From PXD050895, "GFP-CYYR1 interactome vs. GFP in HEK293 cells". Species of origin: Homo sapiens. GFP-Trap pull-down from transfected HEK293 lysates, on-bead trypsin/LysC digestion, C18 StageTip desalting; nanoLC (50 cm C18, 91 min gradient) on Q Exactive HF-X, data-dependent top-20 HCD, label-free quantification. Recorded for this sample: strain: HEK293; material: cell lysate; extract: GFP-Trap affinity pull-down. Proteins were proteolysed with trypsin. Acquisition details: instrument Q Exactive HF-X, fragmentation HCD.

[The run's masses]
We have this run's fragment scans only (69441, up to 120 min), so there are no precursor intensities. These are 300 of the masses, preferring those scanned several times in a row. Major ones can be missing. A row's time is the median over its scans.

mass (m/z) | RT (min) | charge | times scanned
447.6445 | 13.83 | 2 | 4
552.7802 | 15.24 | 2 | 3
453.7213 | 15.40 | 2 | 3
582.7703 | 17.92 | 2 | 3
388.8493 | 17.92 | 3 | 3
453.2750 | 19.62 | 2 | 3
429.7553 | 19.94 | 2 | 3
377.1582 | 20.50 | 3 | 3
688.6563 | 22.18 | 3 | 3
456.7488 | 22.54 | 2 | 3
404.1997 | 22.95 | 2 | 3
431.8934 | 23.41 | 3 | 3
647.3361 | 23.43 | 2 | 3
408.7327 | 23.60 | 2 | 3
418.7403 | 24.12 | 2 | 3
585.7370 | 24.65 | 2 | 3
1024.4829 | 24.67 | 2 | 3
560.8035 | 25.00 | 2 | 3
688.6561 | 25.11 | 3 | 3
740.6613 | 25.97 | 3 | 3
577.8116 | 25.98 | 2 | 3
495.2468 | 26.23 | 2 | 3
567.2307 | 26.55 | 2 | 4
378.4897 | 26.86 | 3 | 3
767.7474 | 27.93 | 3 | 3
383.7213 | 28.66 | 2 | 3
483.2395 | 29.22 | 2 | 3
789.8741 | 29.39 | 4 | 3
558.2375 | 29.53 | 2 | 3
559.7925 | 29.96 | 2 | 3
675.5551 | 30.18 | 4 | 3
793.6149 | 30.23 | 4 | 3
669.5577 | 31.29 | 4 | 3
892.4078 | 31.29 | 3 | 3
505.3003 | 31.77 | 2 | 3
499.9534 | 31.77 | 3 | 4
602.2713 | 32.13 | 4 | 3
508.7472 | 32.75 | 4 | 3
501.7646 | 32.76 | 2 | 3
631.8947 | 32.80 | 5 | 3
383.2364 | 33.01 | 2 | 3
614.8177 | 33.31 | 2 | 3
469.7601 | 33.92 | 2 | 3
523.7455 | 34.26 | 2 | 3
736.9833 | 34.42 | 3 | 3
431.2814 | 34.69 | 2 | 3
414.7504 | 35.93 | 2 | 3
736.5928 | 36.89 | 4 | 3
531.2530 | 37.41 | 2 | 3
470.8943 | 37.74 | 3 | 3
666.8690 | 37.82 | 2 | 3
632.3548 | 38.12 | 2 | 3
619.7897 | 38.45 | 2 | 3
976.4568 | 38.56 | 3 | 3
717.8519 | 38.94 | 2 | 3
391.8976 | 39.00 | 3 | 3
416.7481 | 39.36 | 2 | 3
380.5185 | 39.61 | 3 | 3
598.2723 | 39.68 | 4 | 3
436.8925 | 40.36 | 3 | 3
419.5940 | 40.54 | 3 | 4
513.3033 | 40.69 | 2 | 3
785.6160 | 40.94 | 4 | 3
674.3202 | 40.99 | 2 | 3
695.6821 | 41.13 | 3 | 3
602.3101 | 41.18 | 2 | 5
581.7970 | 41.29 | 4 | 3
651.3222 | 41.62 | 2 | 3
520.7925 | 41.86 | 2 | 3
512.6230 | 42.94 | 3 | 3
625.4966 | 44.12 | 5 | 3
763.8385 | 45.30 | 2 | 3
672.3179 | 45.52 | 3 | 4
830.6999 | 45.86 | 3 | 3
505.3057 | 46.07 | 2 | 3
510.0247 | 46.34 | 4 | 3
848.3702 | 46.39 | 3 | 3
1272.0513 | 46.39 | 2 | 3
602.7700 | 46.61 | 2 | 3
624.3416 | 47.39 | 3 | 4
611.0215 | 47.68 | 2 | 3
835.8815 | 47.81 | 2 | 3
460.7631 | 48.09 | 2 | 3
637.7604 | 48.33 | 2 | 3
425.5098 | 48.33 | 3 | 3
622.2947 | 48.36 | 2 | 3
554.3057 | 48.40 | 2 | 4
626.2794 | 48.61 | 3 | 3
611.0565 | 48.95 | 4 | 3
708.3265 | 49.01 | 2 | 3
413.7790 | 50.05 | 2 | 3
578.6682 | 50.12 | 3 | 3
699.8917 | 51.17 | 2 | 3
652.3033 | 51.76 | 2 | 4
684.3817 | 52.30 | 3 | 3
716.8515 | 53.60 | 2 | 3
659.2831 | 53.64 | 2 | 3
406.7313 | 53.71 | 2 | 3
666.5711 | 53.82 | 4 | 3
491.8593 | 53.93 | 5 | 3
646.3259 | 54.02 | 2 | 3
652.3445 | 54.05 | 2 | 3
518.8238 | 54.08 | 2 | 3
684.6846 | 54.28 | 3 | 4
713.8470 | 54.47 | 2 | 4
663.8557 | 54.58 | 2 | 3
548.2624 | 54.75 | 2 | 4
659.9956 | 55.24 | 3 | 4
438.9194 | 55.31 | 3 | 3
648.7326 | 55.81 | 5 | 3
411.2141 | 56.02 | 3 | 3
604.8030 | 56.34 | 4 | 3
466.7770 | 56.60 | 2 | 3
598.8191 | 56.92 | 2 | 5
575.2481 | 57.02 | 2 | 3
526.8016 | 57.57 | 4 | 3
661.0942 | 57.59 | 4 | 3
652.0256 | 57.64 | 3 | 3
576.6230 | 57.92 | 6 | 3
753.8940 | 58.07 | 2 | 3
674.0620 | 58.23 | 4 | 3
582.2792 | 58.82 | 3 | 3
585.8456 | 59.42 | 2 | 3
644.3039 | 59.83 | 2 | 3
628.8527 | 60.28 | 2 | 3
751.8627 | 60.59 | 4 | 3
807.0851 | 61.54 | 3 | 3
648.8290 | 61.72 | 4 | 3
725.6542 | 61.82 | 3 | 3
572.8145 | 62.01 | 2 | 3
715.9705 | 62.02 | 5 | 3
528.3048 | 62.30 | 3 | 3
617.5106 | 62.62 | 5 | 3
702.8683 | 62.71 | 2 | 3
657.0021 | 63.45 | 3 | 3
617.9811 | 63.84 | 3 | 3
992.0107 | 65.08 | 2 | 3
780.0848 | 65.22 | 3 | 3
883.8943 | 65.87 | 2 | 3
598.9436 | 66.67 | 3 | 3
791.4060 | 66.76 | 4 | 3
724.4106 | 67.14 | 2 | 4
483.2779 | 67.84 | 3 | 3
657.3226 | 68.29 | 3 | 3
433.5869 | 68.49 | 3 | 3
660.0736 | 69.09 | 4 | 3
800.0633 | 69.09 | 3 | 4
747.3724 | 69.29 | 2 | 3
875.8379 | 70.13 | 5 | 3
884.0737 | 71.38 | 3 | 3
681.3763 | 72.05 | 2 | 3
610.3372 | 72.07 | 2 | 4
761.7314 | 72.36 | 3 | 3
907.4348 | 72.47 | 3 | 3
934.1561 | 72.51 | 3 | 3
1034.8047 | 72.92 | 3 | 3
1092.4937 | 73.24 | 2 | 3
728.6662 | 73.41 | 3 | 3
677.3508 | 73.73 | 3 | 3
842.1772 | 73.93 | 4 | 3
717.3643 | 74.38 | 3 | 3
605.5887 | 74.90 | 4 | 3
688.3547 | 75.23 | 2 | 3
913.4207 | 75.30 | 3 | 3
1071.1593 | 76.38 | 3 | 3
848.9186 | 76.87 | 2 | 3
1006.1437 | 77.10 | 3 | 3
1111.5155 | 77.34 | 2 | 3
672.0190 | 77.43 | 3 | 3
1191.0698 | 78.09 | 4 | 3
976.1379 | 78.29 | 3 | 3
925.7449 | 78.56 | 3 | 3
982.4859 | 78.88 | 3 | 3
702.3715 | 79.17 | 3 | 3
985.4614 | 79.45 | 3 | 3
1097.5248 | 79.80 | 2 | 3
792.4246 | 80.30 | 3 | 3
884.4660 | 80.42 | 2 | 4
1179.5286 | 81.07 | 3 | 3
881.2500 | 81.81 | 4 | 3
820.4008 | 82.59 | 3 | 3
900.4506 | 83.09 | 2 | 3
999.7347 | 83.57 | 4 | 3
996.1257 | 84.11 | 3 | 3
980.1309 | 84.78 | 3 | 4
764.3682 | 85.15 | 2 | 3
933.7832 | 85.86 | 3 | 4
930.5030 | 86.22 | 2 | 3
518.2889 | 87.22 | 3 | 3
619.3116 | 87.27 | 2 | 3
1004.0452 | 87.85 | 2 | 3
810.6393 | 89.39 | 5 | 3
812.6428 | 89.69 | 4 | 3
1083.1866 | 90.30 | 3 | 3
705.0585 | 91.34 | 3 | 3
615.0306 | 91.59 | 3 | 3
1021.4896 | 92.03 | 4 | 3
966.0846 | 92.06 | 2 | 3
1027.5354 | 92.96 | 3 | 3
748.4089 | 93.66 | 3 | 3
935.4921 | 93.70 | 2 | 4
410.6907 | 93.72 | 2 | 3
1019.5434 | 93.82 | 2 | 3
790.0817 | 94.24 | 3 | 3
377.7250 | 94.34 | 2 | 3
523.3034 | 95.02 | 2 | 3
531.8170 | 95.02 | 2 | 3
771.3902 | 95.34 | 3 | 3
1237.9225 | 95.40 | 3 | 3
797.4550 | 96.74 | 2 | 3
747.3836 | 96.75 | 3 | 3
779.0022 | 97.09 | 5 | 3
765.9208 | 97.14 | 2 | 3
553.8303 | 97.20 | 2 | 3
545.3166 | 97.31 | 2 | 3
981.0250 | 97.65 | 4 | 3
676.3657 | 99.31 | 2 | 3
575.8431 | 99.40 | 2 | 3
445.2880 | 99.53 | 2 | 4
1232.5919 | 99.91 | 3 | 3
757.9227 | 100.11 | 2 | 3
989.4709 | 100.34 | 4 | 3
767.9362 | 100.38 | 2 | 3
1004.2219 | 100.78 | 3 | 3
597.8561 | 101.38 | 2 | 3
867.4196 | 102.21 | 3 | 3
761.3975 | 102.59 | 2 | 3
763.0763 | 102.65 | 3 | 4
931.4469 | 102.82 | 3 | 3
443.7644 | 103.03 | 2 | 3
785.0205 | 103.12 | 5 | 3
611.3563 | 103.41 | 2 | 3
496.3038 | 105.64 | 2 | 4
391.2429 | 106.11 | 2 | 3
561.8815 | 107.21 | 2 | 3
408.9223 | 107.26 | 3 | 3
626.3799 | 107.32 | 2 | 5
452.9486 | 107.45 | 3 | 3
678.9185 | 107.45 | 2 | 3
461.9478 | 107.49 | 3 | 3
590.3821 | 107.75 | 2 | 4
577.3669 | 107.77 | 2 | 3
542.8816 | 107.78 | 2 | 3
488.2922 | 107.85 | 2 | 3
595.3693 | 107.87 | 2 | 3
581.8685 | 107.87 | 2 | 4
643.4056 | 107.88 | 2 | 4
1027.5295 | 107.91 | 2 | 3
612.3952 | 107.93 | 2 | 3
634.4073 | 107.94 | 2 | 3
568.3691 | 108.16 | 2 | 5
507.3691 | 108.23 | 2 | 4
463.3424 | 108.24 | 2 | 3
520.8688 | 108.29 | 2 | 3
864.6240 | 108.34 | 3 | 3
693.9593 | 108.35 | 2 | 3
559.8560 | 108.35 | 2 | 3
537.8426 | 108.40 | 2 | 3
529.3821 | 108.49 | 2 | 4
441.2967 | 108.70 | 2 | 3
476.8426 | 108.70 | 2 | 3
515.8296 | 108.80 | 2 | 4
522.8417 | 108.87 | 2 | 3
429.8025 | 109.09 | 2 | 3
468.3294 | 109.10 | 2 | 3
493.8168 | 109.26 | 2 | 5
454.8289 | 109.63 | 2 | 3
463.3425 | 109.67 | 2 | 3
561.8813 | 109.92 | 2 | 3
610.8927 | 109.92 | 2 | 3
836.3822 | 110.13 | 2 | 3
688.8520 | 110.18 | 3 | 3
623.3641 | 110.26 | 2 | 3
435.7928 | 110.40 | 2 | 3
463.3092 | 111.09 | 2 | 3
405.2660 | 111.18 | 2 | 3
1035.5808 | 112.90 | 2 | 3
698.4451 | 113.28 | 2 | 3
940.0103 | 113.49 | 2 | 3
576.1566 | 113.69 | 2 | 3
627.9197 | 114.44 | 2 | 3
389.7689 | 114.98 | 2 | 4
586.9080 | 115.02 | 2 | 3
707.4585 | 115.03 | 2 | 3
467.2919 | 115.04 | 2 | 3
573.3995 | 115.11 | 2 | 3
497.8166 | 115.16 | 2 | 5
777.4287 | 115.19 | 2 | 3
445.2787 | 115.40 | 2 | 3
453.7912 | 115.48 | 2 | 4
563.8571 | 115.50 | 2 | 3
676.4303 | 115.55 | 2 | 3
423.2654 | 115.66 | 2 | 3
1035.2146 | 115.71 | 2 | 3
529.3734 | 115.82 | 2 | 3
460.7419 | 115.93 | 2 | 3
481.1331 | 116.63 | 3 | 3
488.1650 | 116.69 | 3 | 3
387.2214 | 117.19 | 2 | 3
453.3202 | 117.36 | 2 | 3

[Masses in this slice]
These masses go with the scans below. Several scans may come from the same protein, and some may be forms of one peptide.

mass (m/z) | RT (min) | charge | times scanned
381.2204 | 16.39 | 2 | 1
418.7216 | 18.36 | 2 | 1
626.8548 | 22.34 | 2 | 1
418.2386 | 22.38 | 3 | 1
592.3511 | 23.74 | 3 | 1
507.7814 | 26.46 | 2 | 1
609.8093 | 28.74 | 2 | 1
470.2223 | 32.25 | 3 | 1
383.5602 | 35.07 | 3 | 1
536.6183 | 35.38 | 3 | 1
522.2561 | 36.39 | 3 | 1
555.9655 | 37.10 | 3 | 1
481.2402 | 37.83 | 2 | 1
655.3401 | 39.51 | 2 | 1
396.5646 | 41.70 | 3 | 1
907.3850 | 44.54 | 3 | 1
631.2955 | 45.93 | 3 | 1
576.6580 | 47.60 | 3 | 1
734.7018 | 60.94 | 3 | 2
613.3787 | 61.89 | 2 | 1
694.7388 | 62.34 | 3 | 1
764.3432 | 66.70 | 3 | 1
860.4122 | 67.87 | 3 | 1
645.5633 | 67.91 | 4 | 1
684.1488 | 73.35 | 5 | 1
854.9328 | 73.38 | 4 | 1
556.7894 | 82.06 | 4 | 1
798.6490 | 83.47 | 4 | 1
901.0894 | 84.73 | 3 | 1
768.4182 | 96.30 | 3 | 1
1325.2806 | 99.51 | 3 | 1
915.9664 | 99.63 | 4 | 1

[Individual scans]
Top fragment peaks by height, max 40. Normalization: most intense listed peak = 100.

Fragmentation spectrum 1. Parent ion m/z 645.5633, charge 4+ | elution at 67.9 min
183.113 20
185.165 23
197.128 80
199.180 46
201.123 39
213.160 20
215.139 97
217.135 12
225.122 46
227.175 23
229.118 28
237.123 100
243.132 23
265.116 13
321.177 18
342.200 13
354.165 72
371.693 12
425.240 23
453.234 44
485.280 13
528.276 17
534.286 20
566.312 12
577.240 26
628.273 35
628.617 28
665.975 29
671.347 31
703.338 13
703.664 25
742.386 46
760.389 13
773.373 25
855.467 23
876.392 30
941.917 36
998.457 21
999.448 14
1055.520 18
Best match: ELEVLLM[+15.9949]CNKS[-18.0106]YCAEIAHNVSSK
Confidence: outside chance, 30%
Other contenders: other (favoured, 70%)
Interpreted peaks: 321.177 -> y3+ | 534.286 -> y5+ | 671.347 -> y6+ | 742.386 -> y7+ | 371.693 -> y7++ | 855.467 -> y8+ | 528.276 -> y10++ | 941.917 -> y17++ | 628.273 -> y17+++ | 998.457 -> y18++ | 665.975 -> y18+++ | 703.664 -> y19+++ | 243.132 -> b2+ | 225.122 -> b2-H2O+ | 354.165 -> b3-H2O+ | 453.234 -> b4-H2O+ | 566.312 -> b5-H2O+ | 215.139 -> a2+ | 185.165 -> VL-CO internal | 199.180 -> LL-CO internal | 201.123 -> EV-CO internal | 213.160 -> VL internal | 227.175 -> LL internal | 229.118 -> EV internal | 342.200 -> LEV internal

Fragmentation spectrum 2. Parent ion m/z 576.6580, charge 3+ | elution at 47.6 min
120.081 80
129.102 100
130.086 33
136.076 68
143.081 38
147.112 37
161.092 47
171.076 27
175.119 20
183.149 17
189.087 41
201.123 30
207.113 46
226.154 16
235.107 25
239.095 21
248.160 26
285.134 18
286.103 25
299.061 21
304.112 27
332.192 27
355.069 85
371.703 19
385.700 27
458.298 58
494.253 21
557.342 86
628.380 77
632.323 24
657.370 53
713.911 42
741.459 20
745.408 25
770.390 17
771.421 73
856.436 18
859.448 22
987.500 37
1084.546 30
Best match: AYFHLLNQIAPKGQK
Confidence: secure, 99%
Other contenders: none
Interpreted peaks: 147.112 -> y1+ | 332.192 -> y3+ | 557.342 -> y5+ | 628.380 -> y6+ | 741.459 -> y7+ | 235.107 -> b2+ | 632.323 -> b5+ | 745.408 -> b6+ | 859.448 -> b7+ | 987.500 -> b8+ | 494.253 -> b8++ | 129.102 -> y1-H2O+ | 130.086 -> y1-NH3+ | 207.113 -> a2+ | 226.154 -> PK internal | 285.134 -> FH internal | 120.081 -> imm(F) | 136.076 -> imm(Y)

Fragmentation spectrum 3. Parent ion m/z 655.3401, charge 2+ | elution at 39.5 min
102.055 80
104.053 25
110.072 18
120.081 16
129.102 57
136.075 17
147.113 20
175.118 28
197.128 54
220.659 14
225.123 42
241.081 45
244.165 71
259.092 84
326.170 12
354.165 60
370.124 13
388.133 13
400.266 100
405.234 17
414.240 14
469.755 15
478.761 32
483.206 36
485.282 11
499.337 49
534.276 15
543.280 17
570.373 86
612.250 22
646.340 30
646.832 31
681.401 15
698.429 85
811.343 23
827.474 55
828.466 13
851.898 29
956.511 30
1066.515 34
Best match: [-17.0265]-QLEEEQAVRPK
Confidence: secure, 99%
Other contenders: none
Interpreted peaks: 147.113 -> y1+ | 244.165 -> y2+ | 400.266 -> y3+ | 499.337 -> y4+ | 570.373 -> y5+ | 698.429 -> y6+ | 827.474 -> y7+ | 414.240 -> y7++ | 956.511 -> y8+ | 478.761 -> y8++ | 543.280 -> y9++ | 225.123 -> b2+ | 354.165 -> b3+ | 483.206 -> b4+ | 612.250 -> b5+ | 811.343 -> b7+ | 1066.515 -> b9+ | 129.102 -> y1-H2O+ | 681.401 -> y6-NH3+ | 405.234 -> y7-H2O++ | 469.755 -> y8-H2O++ | 534.276 -> y9-H2O++ | 197.128 -> a2+ | 326.170 -> a3+ | 646.340 -> prec-H2O++ | 646.832 -> prec-NH3++ | 241.081 -> EE-H2O internal | 259.092 -> EE internal | 370.124 -> EEE-H2O internal | 388.133 -> EEE internal | 102.055 -> imm(E)

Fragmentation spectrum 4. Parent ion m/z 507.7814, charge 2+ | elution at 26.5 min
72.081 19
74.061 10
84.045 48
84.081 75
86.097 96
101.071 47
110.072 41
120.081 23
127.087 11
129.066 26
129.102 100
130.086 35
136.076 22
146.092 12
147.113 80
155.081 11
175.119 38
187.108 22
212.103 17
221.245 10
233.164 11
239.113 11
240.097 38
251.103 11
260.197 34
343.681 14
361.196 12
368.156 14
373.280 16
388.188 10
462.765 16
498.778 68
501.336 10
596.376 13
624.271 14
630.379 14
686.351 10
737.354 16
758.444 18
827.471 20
Best match: QQQEQLLK
Confidence: secure, 99%
Other contenders: none
Interpreted peaks: 147.113 -> y1+ | 260.197 -> y2+ | 373.280 -> y3+ | 501.336 -> y4+ | 630.379 -> y5+ | 758.444 -> y6+ | 129.102 -> y1-H2O+ | 130.086 -> y1-NH3+ | 239.113 -> b2-H2O+ | 240.097 -> b2-NH3+ | 368.156 -> b3-NH3+ | 624.271 -> b5-H2O+ | 737.354 -> b6-H2O+ | 101.071 -> a1+ | 498.778 -> prec-H2O++ | 84.045 -> imm(E-H2O) | 84.081 -> imm(K-NH3) | 86.097 -> imm(L/I)

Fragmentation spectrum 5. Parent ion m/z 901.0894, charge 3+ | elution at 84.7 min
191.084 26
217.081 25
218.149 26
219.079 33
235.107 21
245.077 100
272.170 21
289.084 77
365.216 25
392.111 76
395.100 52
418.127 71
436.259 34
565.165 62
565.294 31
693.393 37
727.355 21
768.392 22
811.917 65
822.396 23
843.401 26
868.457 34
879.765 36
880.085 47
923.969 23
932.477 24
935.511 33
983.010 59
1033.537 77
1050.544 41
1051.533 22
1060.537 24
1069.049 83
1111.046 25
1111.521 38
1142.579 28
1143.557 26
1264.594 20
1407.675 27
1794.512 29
Best match: [+42.0106]-MDEM[+15.9949]ATTQISKDELDELKEAFAK
Confidence: secure, 99%
Other contenders: none
Interpreted peaks: 218.149 -> y2+ | 365.216 -> y3+ | 436.259 -> y4+ | 565.294 -> y5+ | 693.393 -> y6+ | 935.511 -> y8+ | 1050.544 -> y9+ | 1407.675 -> y12+ | 768.392 -> y13++ | 811.917 -> y14++ | 868.457 -> y15++ | 932.477 -> y16++ | 983.010 -> y17++ | 1033.537 -> y18++ | 1069.049 -> y19++ | 1142.579 -> y20++ | 1264.594 -> y22++ | 843.401 -> y22+++ | 289.084 -> b2+ | 418.127 -> b3+ | 565.165 -> b4+ | 923.969 -> y16-NH3++ | 1060.537 -> y19-NH3++ | 191.084 -> M[+15.9949]A-CO internal | 217.081 -> DE-CO internal | 219.079 -> M[+15.9949]A internal | 245.077 -> DE internal | 392.111 -> DEM[+15.9949] internal

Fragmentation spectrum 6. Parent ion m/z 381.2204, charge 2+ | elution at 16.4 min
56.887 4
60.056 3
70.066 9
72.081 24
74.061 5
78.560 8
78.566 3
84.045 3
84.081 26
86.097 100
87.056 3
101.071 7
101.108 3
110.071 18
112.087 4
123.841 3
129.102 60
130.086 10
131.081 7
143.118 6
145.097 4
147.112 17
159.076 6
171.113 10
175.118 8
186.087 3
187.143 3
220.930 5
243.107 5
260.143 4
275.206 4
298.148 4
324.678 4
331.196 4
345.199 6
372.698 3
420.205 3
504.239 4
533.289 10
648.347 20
Best match: LGANMKK
Confidence: probable, 95%
Other contenders: none
Interpreted peaks: 147.112 -> y1+ | 275.206 -> y2+ | 648.347 -> y6+ | 324.678 -> y6++ | 171.113 -> b2+ | 129.102 -> y1-H2O+ | 130.086 -> y1-NH3+ | 143.118 -> a2+ | 243.107 -> GAN internal | 84.081 -> imm(K-NH3) | 86.097 -> imm(L/I) | 87.056 -> imm(N) | 101.108 -> imm(K)

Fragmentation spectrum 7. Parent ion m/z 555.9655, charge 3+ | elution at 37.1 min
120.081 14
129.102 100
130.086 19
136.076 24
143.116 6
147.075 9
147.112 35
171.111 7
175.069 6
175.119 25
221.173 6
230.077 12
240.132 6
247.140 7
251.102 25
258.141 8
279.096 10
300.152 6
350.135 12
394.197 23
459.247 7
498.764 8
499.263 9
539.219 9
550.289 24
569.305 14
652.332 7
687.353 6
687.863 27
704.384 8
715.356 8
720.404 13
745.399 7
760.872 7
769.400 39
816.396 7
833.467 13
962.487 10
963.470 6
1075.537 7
Best match: KYADLLEESRSVQK
Confidence: probable, 90%
Other contenders: none
Interpreted peaks: 147.112 -> y1+ | 687.863 -> y12++ | 769.400 -> y13++ | 704.384 -> b6+ | 962.487 -> b8+ | 129.102 -> y1-H2O+ | 130.086 -> y1-NH3+ | 258.141 -> y2-NH3+ | 760.872 -> y13-NH3++ | 687.353 -> b12-H2O++ | 550.289 -> prec-NH3+++ | 350.135 -> YAD internal | 136.076 -> imm(Y)

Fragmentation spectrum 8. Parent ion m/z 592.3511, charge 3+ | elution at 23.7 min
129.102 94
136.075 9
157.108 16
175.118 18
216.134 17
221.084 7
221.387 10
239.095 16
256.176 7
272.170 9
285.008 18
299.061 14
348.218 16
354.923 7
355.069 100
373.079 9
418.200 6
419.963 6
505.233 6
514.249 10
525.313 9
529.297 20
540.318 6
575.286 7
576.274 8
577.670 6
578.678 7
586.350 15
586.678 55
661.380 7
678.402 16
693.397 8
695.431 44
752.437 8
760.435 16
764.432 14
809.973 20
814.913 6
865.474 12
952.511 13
Best match: RVPTAPAATSKPGLRPR
Confidence: secure, 99%
Other contenders: none
Interpreted peaks: 175.118 -> y1+ | 272.170 -> y2+ | 695.431 -> y6+ | 348.218 -> y6++ | 661.380 -> y13++ | 760.435 -> y15++ | 809.973 -> y16++ | 540.318 -> y16+++ | 256.176 -> b2+ | 525.313 -> b5+ | 693.397 -> b7+ | 764.432 -> b8+ | 865.474 -> b9+ | 952.511 -> b10+ | 752.437 -> b15++ | 157.108 -> y1-H2O+ | 678.402 -> y6-NH3+ | 586.350 -> prec-H2O+++ | 586.678 -> prec-NH3+++ | 216.134 -> SK internal

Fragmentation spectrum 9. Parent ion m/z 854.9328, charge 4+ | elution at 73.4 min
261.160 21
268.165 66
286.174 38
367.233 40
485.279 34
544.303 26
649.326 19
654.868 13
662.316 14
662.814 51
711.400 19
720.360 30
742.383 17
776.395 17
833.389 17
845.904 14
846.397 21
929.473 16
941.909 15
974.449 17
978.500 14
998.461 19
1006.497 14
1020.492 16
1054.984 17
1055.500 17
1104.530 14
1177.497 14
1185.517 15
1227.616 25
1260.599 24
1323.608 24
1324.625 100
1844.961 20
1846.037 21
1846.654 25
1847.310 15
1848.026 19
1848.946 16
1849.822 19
Best match: FLVHNVKELEVLLM[+15.9949]CNKSYCAE[-18.0106]IAHNVSSK
Confidence: outside chance, 20%
Other contenders: FLVHNVKELEVLLM[+15.9949]CNKS[-18.0106]YCAEIAHNVSSK (outside chance, 15%); other (favoured, 65%)
The fragments leave the site open.
Interpreted peaks, assuming the first: 742.383 -> y7+ | 941.909 -> y17++ | 998.461 -> y18++ | 1054.984 -> y19++ | 1104.530 -> y20++ | 261.160 -> b2+ | 654.868 -> b11++ | 711.400 -> b12++ | 1020.492 -> y10-NH3+

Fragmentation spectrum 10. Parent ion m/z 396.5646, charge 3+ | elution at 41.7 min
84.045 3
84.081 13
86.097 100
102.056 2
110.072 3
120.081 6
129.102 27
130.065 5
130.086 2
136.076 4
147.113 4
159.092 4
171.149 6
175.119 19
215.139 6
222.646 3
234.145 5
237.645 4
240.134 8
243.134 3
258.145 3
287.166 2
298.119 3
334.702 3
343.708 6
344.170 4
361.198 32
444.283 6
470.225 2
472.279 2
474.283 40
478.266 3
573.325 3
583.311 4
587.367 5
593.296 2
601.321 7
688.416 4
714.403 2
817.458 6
Best match: LEKETIIWR
Confidence: secure, 99%
Other contenders: none
Interpreted peaks: 175.119 -> y1+ | 361.198 -> y2+ | 474.283 -> y3+ | 237.645 -> y3++ | 587.367 -> y4+ | 688.416 -> y5+ | 817.458 -> y6+ | 243.134 -> b2+ | 601.321 -> b5+ | 714.403 -> b6+ | 344.170 -> y2-NH3+ | 583.311 -> b5-H2O+ | 215.139 -> a2+ | 573.325 -> a5+ | 240.134 -> EK-H2O internal | 258.145 -> EK internal | 472.279 -> KETI internal | 84.045 -> imm(E-H2O) | 84.081 -> imm(K-NH3) | 86.097 -> imm(L/I) | 102.056 -> imm(E) | 159.092 -> imm(W)

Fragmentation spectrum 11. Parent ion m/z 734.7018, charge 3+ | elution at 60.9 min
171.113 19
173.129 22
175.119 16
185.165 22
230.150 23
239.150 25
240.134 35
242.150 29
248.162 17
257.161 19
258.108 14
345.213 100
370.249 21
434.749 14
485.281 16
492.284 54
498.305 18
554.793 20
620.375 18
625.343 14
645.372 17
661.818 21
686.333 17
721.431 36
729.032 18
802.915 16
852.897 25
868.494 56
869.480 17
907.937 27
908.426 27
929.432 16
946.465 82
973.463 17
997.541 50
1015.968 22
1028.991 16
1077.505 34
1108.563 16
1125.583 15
Best match: KQIQFADDMQEFTKFPTK
Confidence: secure, 99%
Other contenders: none
Interpreted peaks: 248.162 -> y2+ | 345.213 -> y3+ | 492.284 -> y4+ | 620.375 -> y5+ | 721.431 -> y6+ | 868.494 -> y7+ | 434.749 -> y7++ | 997.541 -> y8+ | 1125.583 -> y9+ | 686.333 -> y11++ | 852.897 -> y14++ | 973.463 -> y16++ | 257.161 -> b2+ | 370.249 -> b3+ | 498.305 -> b4+ | 645.372 -> b5+ | 946.465 -> b8+ | 1077.505 -> b9+ | 929.432 -> b15++ | 230.150 -> y2-H2O+ | 1108.563 -> y9-NH3+ | 554.793 -> y9-NH3++ | 907.937 -> y15-H2O++ | 908.426 -> y15-NH3++ | 1028.991 -> y17-NH3++ | 239.150 -> b2-H2O+ | 240.134 -> b2-NH3+ | 729.032 -> prec-NH3+++ | 242.150 -> QI internal | 258.108 -> QE internal

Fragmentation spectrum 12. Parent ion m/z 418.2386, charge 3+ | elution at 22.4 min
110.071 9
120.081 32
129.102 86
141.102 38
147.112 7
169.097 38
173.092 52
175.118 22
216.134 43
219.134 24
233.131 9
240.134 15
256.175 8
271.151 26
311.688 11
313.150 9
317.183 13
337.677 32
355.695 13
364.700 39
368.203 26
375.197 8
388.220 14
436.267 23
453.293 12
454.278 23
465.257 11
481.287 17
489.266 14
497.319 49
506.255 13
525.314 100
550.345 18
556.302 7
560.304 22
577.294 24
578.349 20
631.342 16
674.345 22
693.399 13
Relative to scan 8, the neutral mass is about 522.34 Da lighter. The peaks in common include that scan's b2+, b5+ and b7+. Shifted by that mass: that scan's y6+ to 173.092 (y2+ here).
Best match: RVPTAPAATSKPG
Confidence: secure, 99%
Other contenders: none
Interpreted peaks: 173.092 -> y2+ | 388.220 -> y4+ | 489.266 -> y5+ | 560.304 -> y6+ | 631.342 -> y7+ | 364.700 -> y8++ | 256.175 -> b2+ | 454.278 -> b4+ | 525.314 -> b5+ | 311.688 -> b6++ | 693.399 -> b7+ | 355.695 -> y8-H2O++ | 120.081 -> b2-NH3++ | 436.267 -> b4-H2O+ | 497.319 -> a5+ | 240.134 -> APA internal | 317.183 -> TSK internal

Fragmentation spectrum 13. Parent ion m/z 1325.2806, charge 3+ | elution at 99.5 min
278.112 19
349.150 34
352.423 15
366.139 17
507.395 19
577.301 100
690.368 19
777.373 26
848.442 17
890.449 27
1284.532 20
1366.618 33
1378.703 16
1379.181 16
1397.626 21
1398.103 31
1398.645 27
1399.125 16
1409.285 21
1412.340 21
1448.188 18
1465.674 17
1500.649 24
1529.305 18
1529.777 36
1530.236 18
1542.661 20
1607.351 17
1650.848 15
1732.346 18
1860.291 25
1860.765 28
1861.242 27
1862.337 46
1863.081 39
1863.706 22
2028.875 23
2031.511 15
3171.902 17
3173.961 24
Best match: NAYLSDLLPENISGSQQNNDLDASSEDFSGTLPDFAK picked at isotope +1
Confidence: uncertain, 45%
Other contenders: NAYLSDLLPENISGSQQN[+0.9840]NDLDASSEDFSGTLPDFAK (outside chance, 5%); other (uncertain, 50%)
A deamidated peptide is hard to tell from a heavier isotope of the unmodified one.
Interpreted peaks, assuming the first: 577.301 -> y5+ | 690.368 -> y6+ | 848.442 -> y8+ | 1500.649 -> y14+ | 2028.875 -> y19+ | 349.150 -> b3+ | 777.373 -> b7+ | 890.449 -> b8+

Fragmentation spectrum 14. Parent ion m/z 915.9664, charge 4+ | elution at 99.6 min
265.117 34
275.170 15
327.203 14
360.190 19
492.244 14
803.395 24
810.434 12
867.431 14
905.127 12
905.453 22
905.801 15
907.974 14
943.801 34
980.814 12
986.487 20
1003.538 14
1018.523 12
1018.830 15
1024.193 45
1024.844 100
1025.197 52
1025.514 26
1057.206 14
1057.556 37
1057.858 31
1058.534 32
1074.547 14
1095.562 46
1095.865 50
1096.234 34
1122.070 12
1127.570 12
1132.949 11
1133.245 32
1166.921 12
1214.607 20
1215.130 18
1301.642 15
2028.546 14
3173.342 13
Best match: YTLNVLEDLGDGQKANDDIIVNWVNRTLSEAGK
Confidence: probable, 90%
Other contenders: none
Interpreted peaks: 275.170 -> y3+ | 907.974 -> y16++ | 867.431 -> y24+++ | 905.127 -> y25+++ | 986.487 -> y27+++ | 1024.193 -> y28+++ | 1057.206 -> y29+++ | 265.117 -> b2+ | 492.244 -> b4+ | 1057.556 -> b28+++ | 360.190 -> b3-H2O+ | 327.203 -> LNV internal

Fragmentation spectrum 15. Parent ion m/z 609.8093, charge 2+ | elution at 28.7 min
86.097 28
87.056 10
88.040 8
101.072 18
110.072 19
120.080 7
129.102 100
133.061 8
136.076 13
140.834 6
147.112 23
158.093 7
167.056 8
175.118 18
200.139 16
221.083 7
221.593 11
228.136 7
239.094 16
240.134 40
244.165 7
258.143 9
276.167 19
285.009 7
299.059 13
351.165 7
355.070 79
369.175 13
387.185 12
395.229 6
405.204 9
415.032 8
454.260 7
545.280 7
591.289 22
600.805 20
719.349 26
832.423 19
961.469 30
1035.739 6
Best match: EKEIQWETR
Confidence: secure, 99%
Other contenders: none
Interpreted peaks: 175.118 -> y1+ | 276.167 -> y2+ | 405.204 -> y3+ | 591.289 -> y4+ | 719.349 -> y5+ | 832.423 -> y6+ | 961.469 -> y7+ | 545.280 -> y8++ | 258.143 -> b2+ | 387.185 -> b3+ | 158.093 -> y1-NH3+ | 351.165 -> y5-H2O++ | 240.134 -> b2-H2O+ | 369.175 -> b3-H2O+ | 600.805 -> prec-H2O++ | 86.097 -> imm(L/I) | 101.072 -> imm(Q)

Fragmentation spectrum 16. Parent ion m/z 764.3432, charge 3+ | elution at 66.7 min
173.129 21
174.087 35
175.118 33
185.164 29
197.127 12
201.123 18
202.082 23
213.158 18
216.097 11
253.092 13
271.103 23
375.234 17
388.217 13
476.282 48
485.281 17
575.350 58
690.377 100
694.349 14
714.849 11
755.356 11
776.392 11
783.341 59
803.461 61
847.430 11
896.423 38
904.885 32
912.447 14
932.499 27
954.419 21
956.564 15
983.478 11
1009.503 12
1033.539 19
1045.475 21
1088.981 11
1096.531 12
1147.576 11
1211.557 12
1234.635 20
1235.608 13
Best match: not identified

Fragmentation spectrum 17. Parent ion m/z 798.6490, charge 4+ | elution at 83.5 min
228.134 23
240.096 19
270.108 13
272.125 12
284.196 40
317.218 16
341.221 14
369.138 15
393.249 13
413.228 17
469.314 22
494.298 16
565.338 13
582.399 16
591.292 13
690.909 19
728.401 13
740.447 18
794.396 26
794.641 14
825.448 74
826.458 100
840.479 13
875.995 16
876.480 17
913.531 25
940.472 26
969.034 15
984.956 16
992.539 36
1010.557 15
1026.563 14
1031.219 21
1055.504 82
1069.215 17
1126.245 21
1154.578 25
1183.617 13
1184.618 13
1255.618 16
Best match: QQEVQLKQQLSLYMDKFEEFQTTMAK
Confidence: uncertain, 60%
Other contenders: other (uncertain, 40%)
Interpreted peaks: 984.956 -> y16++ | 240.096 -> b2-NH3+ | 369.138 -> b3-NH3+ | 794.396 -> prec-NH3++++ | 794.641 -> prec-NH3++++ M+1
Probably co-isolated: KNIILEEGKEILVGDVGQTVDDPYATFVK/4 at m/z 798.43, with 393.249 -> y3+ | 469.314 -> b4+ | 494.298 -> y4+ | 565.338 -> y5+ | 582.399 -> b5+ | 728.401 -> y6+ | 825.448 -> y7+ | 840.479 -> b7+ | 940.472 -> y8+ | 1055.504 -> y9+ | 1154.578 -> y10+ | 1255.618 -> y11+

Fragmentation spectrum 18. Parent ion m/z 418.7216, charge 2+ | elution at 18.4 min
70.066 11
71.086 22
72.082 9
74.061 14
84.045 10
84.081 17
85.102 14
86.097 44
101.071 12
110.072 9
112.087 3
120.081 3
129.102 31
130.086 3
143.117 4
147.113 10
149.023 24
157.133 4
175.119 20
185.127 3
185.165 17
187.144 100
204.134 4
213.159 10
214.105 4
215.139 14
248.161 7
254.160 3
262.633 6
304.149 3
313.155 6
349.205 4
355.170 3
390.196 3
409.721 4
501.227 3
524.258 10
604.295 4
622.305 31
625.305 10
Best match: TLSDATTK
Confidence: secure, 99%
Other contenders: none
Interpreted peaks: 147.113 -> y1+ | 248.161 -> y2+ | 349.205 -> y3+ | 622.305 -> y6+ | 215.139 -> b2+ | 129.102 -> y1-H2O+ | 130.086 -> y1-NH3+ | 604.295 -> y6-H2O+ | 74.061 -> a1+ | 187.144 -> a2+ | 409.721 -> prec-H2O++ | 84.081 -> imm(K-NH3) | 86.097 -> imm(L/I)

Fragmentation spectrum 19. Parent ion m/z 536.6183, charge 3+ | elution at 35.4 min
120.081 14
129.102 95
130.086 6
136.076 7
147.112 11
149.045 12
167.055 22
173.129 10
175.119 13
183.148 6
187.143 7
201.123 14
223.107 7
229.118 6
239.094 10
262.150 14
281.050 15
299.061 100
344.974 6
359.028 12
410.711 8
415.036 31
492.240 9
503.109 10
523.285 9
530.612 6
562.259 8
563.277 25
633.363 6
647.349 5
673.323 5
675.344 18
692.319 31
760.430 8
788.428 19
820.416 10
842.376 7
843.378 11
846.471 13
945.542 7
Best match: EREFLLKEATESR
Confidence: secure, 99%
Other contenders: none
Interpreted peaks: 175.119 -> y1+ | 262.150 -> y2+ | 492.240 -> y4+ | 563.277 -> y5+ | 692.319 -> y6+ | 820.416 -> y7+ | 410.711 -> y7++ | 562.259 -> b4+ | 675.344 -> b5+ | 788.428 -> b6+ | 523.285 -> b8++ | 647.349 -> a5+ | 760.430 -> a6+ | 530.612 -> prec-H2O+++ | 120.081 -> imm(F)

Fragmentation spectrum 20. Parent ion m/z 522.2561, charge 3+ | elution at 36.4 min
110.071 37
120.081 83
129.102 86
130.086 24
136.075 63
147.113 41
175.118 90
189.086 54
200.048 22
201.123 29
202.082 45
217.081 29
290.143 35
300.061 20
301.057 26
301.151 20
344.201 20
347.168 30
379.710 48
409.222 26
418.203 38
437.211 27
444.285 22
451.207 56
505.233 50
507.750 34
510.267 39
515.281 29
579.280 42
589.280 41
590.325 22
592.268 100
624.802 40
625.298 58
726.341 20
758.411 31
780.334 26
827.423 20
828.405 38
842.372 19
Best match: unidentified

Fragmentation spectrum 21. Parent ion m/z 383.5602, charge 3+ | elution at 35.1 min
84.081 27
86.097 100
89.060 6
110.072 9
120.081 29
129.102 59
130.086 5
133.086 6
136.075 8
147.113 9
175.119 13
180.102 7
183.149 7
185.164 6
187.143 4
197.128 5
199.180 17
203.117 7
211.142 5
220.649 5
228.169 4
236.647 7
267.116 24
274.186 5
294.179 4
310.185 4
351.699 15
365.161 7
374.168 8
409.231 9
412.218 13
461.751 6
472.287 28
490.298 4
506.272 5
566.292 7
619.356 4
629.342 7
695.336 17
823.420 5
Best match: LIVKEYEVR
Confidence: secure, 99%
Other contenders: none
Interpreted peaks: 175.119 -> y1+ | 274.186 -> y2+ | 566.292 -> y4+ | 695.336 -> y5+ | 412.218 -> y6++ | 461.751 -> y7++ | 199.180 -> a2+ | 84.081 -> imm(K-NH3) | 86.097 -> imm(L/I) | 136.075 -> imm(Y)

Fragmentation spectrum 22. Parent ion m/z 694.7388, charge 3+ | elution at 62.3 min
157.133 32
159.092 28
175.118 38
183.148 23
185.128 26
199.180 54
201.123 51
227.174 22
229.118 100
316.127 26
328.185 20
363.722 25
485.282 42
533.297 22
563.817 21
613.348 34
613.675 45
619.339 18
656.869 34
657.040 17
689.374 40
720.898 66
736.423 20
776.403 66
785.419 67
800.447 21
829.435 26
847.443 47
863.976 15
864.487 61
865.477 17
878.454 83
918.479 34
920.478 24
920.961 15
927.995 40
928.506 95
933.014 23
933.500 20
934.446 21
Best match: LIQQQLEKELNTLRVTR
Confidence: probable, 90%
Other contenders: none
Interpreted peaks: 175.118 -> y1+ | 736.423 -> y12++ | 800.447 -> y13++ | 864.487 -> y14++ | 928.506 -> y15++ | 619.339 -> y15+++ | 657.040 -> y16+++ | 227.174 -> b2+ | 199.180 -> a2+

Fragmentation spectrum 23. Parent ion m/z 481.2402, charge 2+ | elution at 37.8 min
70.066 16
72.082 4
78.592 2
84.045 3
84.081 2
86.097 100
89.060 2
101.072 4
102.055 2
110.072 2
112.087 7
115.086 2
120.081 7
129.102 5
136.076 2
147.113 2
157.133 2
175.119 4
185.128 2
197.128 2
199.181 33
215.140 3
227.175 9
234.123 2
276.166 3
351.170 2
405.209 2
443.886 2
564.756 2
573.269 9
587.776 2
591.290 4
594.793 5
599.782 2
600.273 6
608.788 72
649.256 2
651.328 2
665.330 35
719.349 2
Compared with scan 15, this peptide measures about 257.14 Da lighter. The peaks in common include that scan's y1+, y2+, y3+, y4+ and y5+.
Best match: EIQWETR
Confidence: secure, 98%
Other contenders: none
Interpreted peaks: 175.119 -> y1+ | 276.166 -> y2+ | 405.209 -> y3+ | 591.290 -> y4+ | 719.349 -> y5+ | 351.170 -> y5-H2O++ | 102.055 -> a1+ | 215.140 -> a2+ | 84.045 -> imm(E-H2O) | 86.097 -> imm(L/I) | 101.072 -> imm(Q) | 112.087 -> imm(R-NH3)

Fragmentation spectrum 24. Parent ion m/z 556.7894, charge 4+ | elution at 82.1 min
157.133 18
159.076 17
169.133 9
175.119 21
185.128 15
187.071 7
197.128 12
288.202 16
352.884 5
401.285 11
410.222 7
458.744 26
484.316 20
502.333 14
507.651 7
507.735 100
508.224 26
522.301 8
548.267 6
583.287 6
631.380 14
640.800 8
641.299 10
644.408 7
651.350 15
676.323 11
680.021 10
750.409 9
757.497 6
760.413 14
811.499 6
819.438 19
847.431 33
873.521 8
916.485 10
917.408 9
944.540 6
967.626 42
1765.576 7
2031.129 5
Best match: DADEREKWIHALEETILR
Confidence: secure, 99%
Other contenders: none
Interpreted peaks: 175.119 -> y1+ | 288.202 -> y2+ | 401.285 -> y3+ | 502.333 -> y4+ | 631.380 -> y5+ | 760.413 -> y6+ | 944.540 -> y8+ | 680.021 -> y16+++ | 187.071 -> b2+ | 640.800 -> b10++ | 676.323 -> b11++ | 484.316 -> y4-H2O+ | 159.076 -> a2+ | 641.299 -> b10++ M+1

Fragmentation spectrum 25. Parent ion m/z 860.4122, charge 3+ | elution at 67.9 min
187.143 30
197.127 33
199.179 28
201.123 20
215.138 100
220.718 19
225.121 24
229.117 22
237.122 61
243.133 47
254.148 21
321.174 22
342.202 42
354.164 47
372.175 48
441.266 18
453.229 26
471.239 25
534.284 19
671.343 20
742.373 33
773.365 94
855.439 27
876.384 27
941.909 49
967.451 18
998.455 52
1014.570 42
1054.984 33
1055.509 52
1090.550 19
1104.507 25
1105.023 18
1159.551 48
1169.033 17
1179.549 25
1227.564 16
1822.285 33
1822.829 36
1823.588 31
Best match: none found

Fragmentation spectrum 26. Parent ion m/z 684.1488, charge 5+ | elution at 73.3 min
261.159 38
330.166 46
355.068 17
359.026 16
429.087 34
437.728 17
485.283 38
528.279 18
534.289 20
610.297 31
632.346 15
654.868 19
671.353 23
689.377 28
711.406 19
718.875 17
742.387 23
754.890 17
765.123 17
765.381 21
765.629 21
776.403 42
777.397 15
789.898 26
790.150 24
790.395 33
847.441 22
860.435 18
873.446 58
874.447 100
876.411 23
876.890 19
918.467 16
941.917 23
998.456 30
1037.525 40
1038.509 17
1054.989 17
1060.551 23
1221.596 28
Best match: FLVHNVKELEVLLM[+15.9949]CNKSYCAE[-18.0106]IAHNVSSK
Confidence: outside chance, 25%
Other contenders: FLVHNVKELEVLLM[+15.9949]CNKS[-18.0106]YCAEIAHNVSSK (outside chance, 10%); other (favoured, 65%)
The fragments leave the site open.
Interpreted peaks, assuming the first: 534.289 -> y5+ | 671.353 -> y6+ | 742.387 -> y7+ | 1037.525 -> y10+ | 941.917 -> y17++ | 998.456 -> y18++ | 1054.989 -> y19++ | 261.159 -> b2+ | 654.868 -> b11++ | 711.406 -> b12++

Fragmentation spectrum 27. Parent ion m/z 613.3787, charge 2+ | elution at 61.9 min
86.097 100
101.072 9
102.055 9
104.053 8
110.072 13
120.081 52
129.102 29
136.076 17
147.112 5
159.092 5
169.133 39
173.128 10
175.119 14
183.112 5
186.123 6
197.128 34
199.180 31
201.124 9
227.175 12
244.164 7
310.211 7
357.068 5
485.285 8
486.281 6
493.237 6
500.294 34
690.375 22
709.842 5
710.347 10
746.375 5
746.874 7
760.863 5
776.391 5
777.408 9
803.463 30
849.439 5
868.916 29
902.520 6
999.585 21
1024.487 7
Best match: ILPVLGSQTGKI
Confidence: probable, 90%
Other contenders: none
Interpreted peaks: 690.375 -> y7+ | 803.463 -> y8+ | 902.520 -> y9+ | 999.585 -> y10+ | 500.294 -> y10++ | 227.175 -> b2+ | 199.180 -> a2+ | 310.211 -> LPV internal | 86.097 -> imm(L/I) | 101.072 -> imm(Q)

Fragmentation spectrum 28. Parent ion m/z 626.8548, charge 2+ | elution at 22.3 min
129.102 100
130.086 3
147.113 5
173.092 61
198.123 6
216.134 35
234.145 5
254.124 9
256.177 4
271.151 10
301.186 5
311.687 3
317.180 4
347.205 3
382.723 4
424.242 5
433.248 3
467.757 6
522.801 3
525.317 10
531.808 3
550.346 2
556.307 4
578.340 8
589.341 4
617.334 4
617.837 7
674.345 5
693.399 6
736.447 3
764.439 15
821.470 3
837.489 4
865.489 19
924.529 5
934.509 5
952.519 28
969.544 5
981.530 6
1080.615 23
Same neutral mass as scan 12, in a different charge state and at about the same time. The peaks in common include scan 12's b2+, b5+, b6++, b7+ and y2+.
Best match: RVPTAPAATSKPG
Confidence: secure, 99%
Other contenders: none
Interpreted peaks: 173.092 -> y2+ | 301.186 -> y3+ | 256.177 -> b2+ | 525.317 -> b5+ | 311.687 -> b6++ | 693.399 -> b7+ | 347.205 -> b7++ | 764.439 -> b8+ | 382.723 -> b8++ | 865.489 -> b9+ | 433.248 -> b9++ | 952.519 -> b10+ | 1080.615 -> b11+ | 589.341 -> b12++ | 424.242 -> b9-H2O++ | 934.509 -> b10-H2O+ | 467.757 -> b10-H2O++ | 531.808 -> b11-H2O++ | 736.447 -> a8+ | 837.489 -> a9+ | 924.529 -> a10+ | 198.123 -> SK-H2O internal | 216.134 -> SK internal | 317.180 -> TSK internal | 556.307 -> PAATSK internal

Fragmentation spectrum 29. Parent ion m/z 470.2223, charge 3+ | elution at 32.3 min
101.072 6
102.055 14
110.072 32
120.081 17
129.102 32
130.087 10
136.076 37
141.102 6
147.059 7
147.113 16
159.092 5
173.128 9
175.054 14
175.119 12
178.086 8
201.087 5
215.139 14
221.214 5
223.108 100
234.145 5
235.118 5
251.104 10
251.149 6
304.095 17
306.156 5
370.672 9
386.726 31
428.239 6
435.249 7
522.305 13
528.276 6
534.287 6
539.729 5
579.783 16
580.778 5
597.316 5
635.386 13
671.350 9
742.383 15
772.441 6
Best match: SYCAEIAHNVSSK
Confidence: secure, 99%
Other contenders: none
Interpreted peaks: 147.113 -> y1+ | 234.145 -> y2+ | 534.287 -> y5+ | 671.350 -> y6+ | 742.383 -> y7+ | 428.239 -> y8++ | 528.276 -> y10++ | 579.783 -> y11++ | 251.104 -> b2+ | 129.102 -> y1-H2O+ | 130.087 -> y1-NH3+ | 223.108 -> a2+ | 147.059 -> CA-CO internal | 175.054 -> CA internal | 201.087 -> AE internal | 304.095 -> CAE internal | 102.055 -> imm(E) | 110.072 -> imm(H) | 136.076 -> imm(Y)

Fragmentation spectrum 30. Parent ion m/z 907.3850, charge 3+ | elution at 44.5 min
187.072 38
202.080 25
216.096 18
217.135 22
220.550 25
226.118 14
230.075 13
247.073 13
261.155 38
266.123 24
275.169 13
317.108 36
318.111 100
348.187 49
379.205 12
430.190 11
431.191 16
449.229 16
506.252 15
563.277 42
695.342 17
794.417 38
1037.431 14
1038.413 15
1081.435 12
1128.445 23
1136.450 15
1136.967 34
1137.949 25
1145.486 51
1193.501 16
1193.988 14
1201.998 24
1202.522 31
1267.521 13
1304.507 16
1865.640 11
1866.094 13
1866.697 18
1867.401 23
Best match: ADMLCNSQSND[-18.0106]ILQH[+15.9949]QGSNCGGTSNK
Confidence: outside chance, 35%
Other contenders: other (favoured, 65%)
Interpreted peaks: 261.155 -> y2+ | 348.187 -> y3+ | 449.229 -> y4+ | 506.252 -> y5+ | 563.277 -> y6+ | 1145.486 -> y22++ | 1267.521 -> y24++ | 187.072 -> b2+ | 318.111 -> b3+ | 431.191 -> b4+ | 1136.450 -> b22++ | 1136.967 -> y22-NH3++ | 1193.501 -> y23-NH3++ | 202.080 -> NS internal | 216.096 -> SQ internal | 247.073 -> DM internal

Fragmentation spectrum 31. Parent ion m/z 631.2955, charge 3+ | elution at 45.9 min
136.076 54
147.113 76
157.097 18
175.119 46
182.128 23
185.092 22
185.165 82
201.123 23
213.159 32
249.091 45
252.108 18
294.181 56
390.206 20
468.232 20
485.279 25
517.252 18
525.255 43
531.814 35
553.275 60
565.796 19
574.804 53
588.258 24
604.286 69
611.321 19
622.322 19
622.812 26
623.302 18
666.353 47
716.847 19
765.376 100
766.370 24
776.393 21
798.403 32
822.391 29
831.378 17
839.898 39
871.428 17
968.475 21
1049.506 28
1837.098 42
Best match: M[+15.9949]TNPAIQNDFSYYRR
Confidence: probable, 90%
Other contenders: none
Interpreted peaks: 175.119 -> y1+ | 716.847 -> y11++ | 765.376 -> y12++ | 822.391 -> y13++ | 249.091 -> b2+ | 185.092 -> b2-CH4SO+ | 136.076 -> imm(Y)

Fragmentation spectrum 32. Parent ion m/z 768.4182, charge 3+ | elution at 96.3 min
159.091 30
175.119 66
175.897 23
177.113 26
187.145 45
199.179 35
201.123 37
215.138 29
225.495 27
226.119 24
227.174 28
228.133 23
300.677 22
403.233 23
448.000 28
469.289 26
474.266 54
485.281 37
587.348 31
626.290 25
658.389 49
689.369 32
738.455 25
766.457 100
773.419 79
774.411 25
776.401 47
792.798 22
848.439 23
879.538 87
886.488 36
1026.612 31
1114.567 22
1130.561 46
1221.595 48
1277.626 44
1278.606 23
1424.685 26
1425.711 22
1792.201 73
Best match: ARAVAPSIIFFDELDALAVER
Confidence: secure, 99%
Other contenders: none
Interpreted peaks: 175.119 -> y1+ | 403.233 -> y3+ | 474.266 -> y4+ | 587.348 -> y5+ | 658.389 -> y6+ | 773.419 -> y7+ | 886.488 -> y8+ | 1130.561 -> y10+ | 1277.626 -> y11+ | 1424.685 -> y12+ | 469.289 -> b5+ | 766.457 -> b8+ | 879.538 -> b9+ | 1026.612 -> b10+ | 199.179 -> II-CO internal | 201.123 -> SI internal | 227.174 -> II internal

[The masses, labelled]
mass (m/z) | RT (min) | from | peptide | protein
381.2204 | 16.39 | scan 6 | LGANMKK | PLS3
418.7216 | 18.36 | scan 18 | TLSDATTK | CYRIB
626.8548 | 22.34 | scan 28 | RVPTAPAATSKPG | CCNB1
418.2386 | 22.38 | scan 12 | RVPTAPAATSKPG | CCNB1
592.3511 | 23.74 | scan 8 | RVPTAPAATSKPGLRPR | CCNB1
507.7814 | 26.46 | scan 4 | QQQEQLLK | PRRC2A
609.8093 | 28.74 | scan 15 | EKEIQWETR | OSBPL9
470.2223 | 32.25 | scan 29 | SYCAEIAHNVSSK | RPL32
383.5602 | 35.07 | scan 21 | LIVKEYEVR | TSPYL1
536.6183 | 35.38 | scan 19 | EREFLLKEATESR | TXLNG
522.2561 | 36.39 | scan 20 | unassigned | -
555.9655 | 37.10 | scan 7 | KYADLLEESRSVQK | TXLNG
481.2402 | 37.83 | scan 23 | EIQWETR | OSBPL9
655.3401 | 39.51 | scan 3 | [-17.0265]-QLEEEQAVRPK | CCNB1
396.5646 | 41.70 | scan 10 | LEKETIIWR | TXLNG
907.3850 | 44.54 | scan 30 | ADMLCNSQSND[-18.0106]ILQH[+15.9949]QGSNCGGTSNK (only a guess) | TXLNG, if the peptide is right
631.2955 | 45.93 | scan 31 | M[+15.9949]TNPAIQNDFSYYRR | CYRIB
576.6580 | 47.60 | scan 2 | AYFHLLNQIAPKGQK | PLS3
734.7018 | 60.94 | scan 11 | KQIQFADDMQEFTKFPTK | AHCYL1
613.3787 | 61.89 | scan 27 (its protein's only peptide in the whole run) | ILPVLGSQTGKI | DUSP12 (rests on one peptide)
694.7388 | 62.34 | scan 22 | LIQQQLEKELNTLRVTR | SRPRB
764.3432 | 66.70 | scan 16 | unassigned | -
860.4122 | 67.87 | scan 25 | unassigned | -
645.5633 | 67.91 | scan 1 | ELEVLLM[+15.9949]CNKS[-18.0106]YCAEIAHNVSSK (only a guess) | RPL32, if the peptide is right
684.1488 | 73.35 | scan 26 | FLVHNVKELEVLLM[+15.9949]CNKSYCAE[-18.0106]IAHNVSSK (only a guess) | RPL32, if the peptide is right
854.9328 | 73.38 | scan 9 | FLVHNVKELEVLLM[+15.9949]CNKSYCAE[-18.0106]IAHNVSSK (only a guess) | RPL32, if the peptide is right
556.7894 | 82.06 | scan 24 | DADEREKWIHALEETILR | OSBPL9
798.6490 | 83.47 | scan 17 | QQEVQLKQQLSLYMDKFEEFQTTMAK (uncertain) | TXLNG, if the peptide is right
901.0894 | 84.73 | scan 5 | [+42.0106]-MDEM[+15.9949]ATTQISKDELDELKEAFAK | PLS3
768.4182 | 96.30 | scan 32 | ARAVAPSIIFFDELDALAVER | AFG2A
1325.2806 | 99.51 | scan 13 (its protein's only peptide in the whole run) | NAYLSDLLPENISGSQQNNDLDASSEDFSGTLPDFAK picked at isotope +1 (only a guess) | HELB, if the peptide is right (rests on one peptide)
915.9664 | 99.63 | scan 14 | YTLNVLEDLGDGQKANDDIIVNWVNRTLSEAGK | PLS3

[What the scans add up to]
- Scans 2, 5, 6 and 14: 4 peptides of Plastin-3 (PLS3, P13797). These scans cover residues 1-23, 301-315, 453-459 and 505-537 of its 630 residues.
- Scans 3, 8, 12 and 28: 3 peptides of G2/mitotic-specific cyclin-B1 (CCNB1, P14635). These scans cover residues 26-42 and 180-190 of its 433 residues.
- Scans 7, 10 and 19: 3 peptides of Gamma-taxilin (TXLNG, Q9NUQ3). These scans cover residues 162-175, 325-337 and 392-400 of its 528 residues. Scans 17 and 30 may belong here too.
- Scans 15, 23 and 24: 3 peptides of Oxysterol-binding protein-related protein 9 (OSBPL9, Q96SU4). These scans cover residues 83-100 and 704-712 of its 736 residues.
- Scans 18 and 31: 2 peptides of CYFIP-related Rac1 interactor B (CYRIB, Q9NUQ9). These scans cover residues 147-161 and 200-207 of its 324 residues.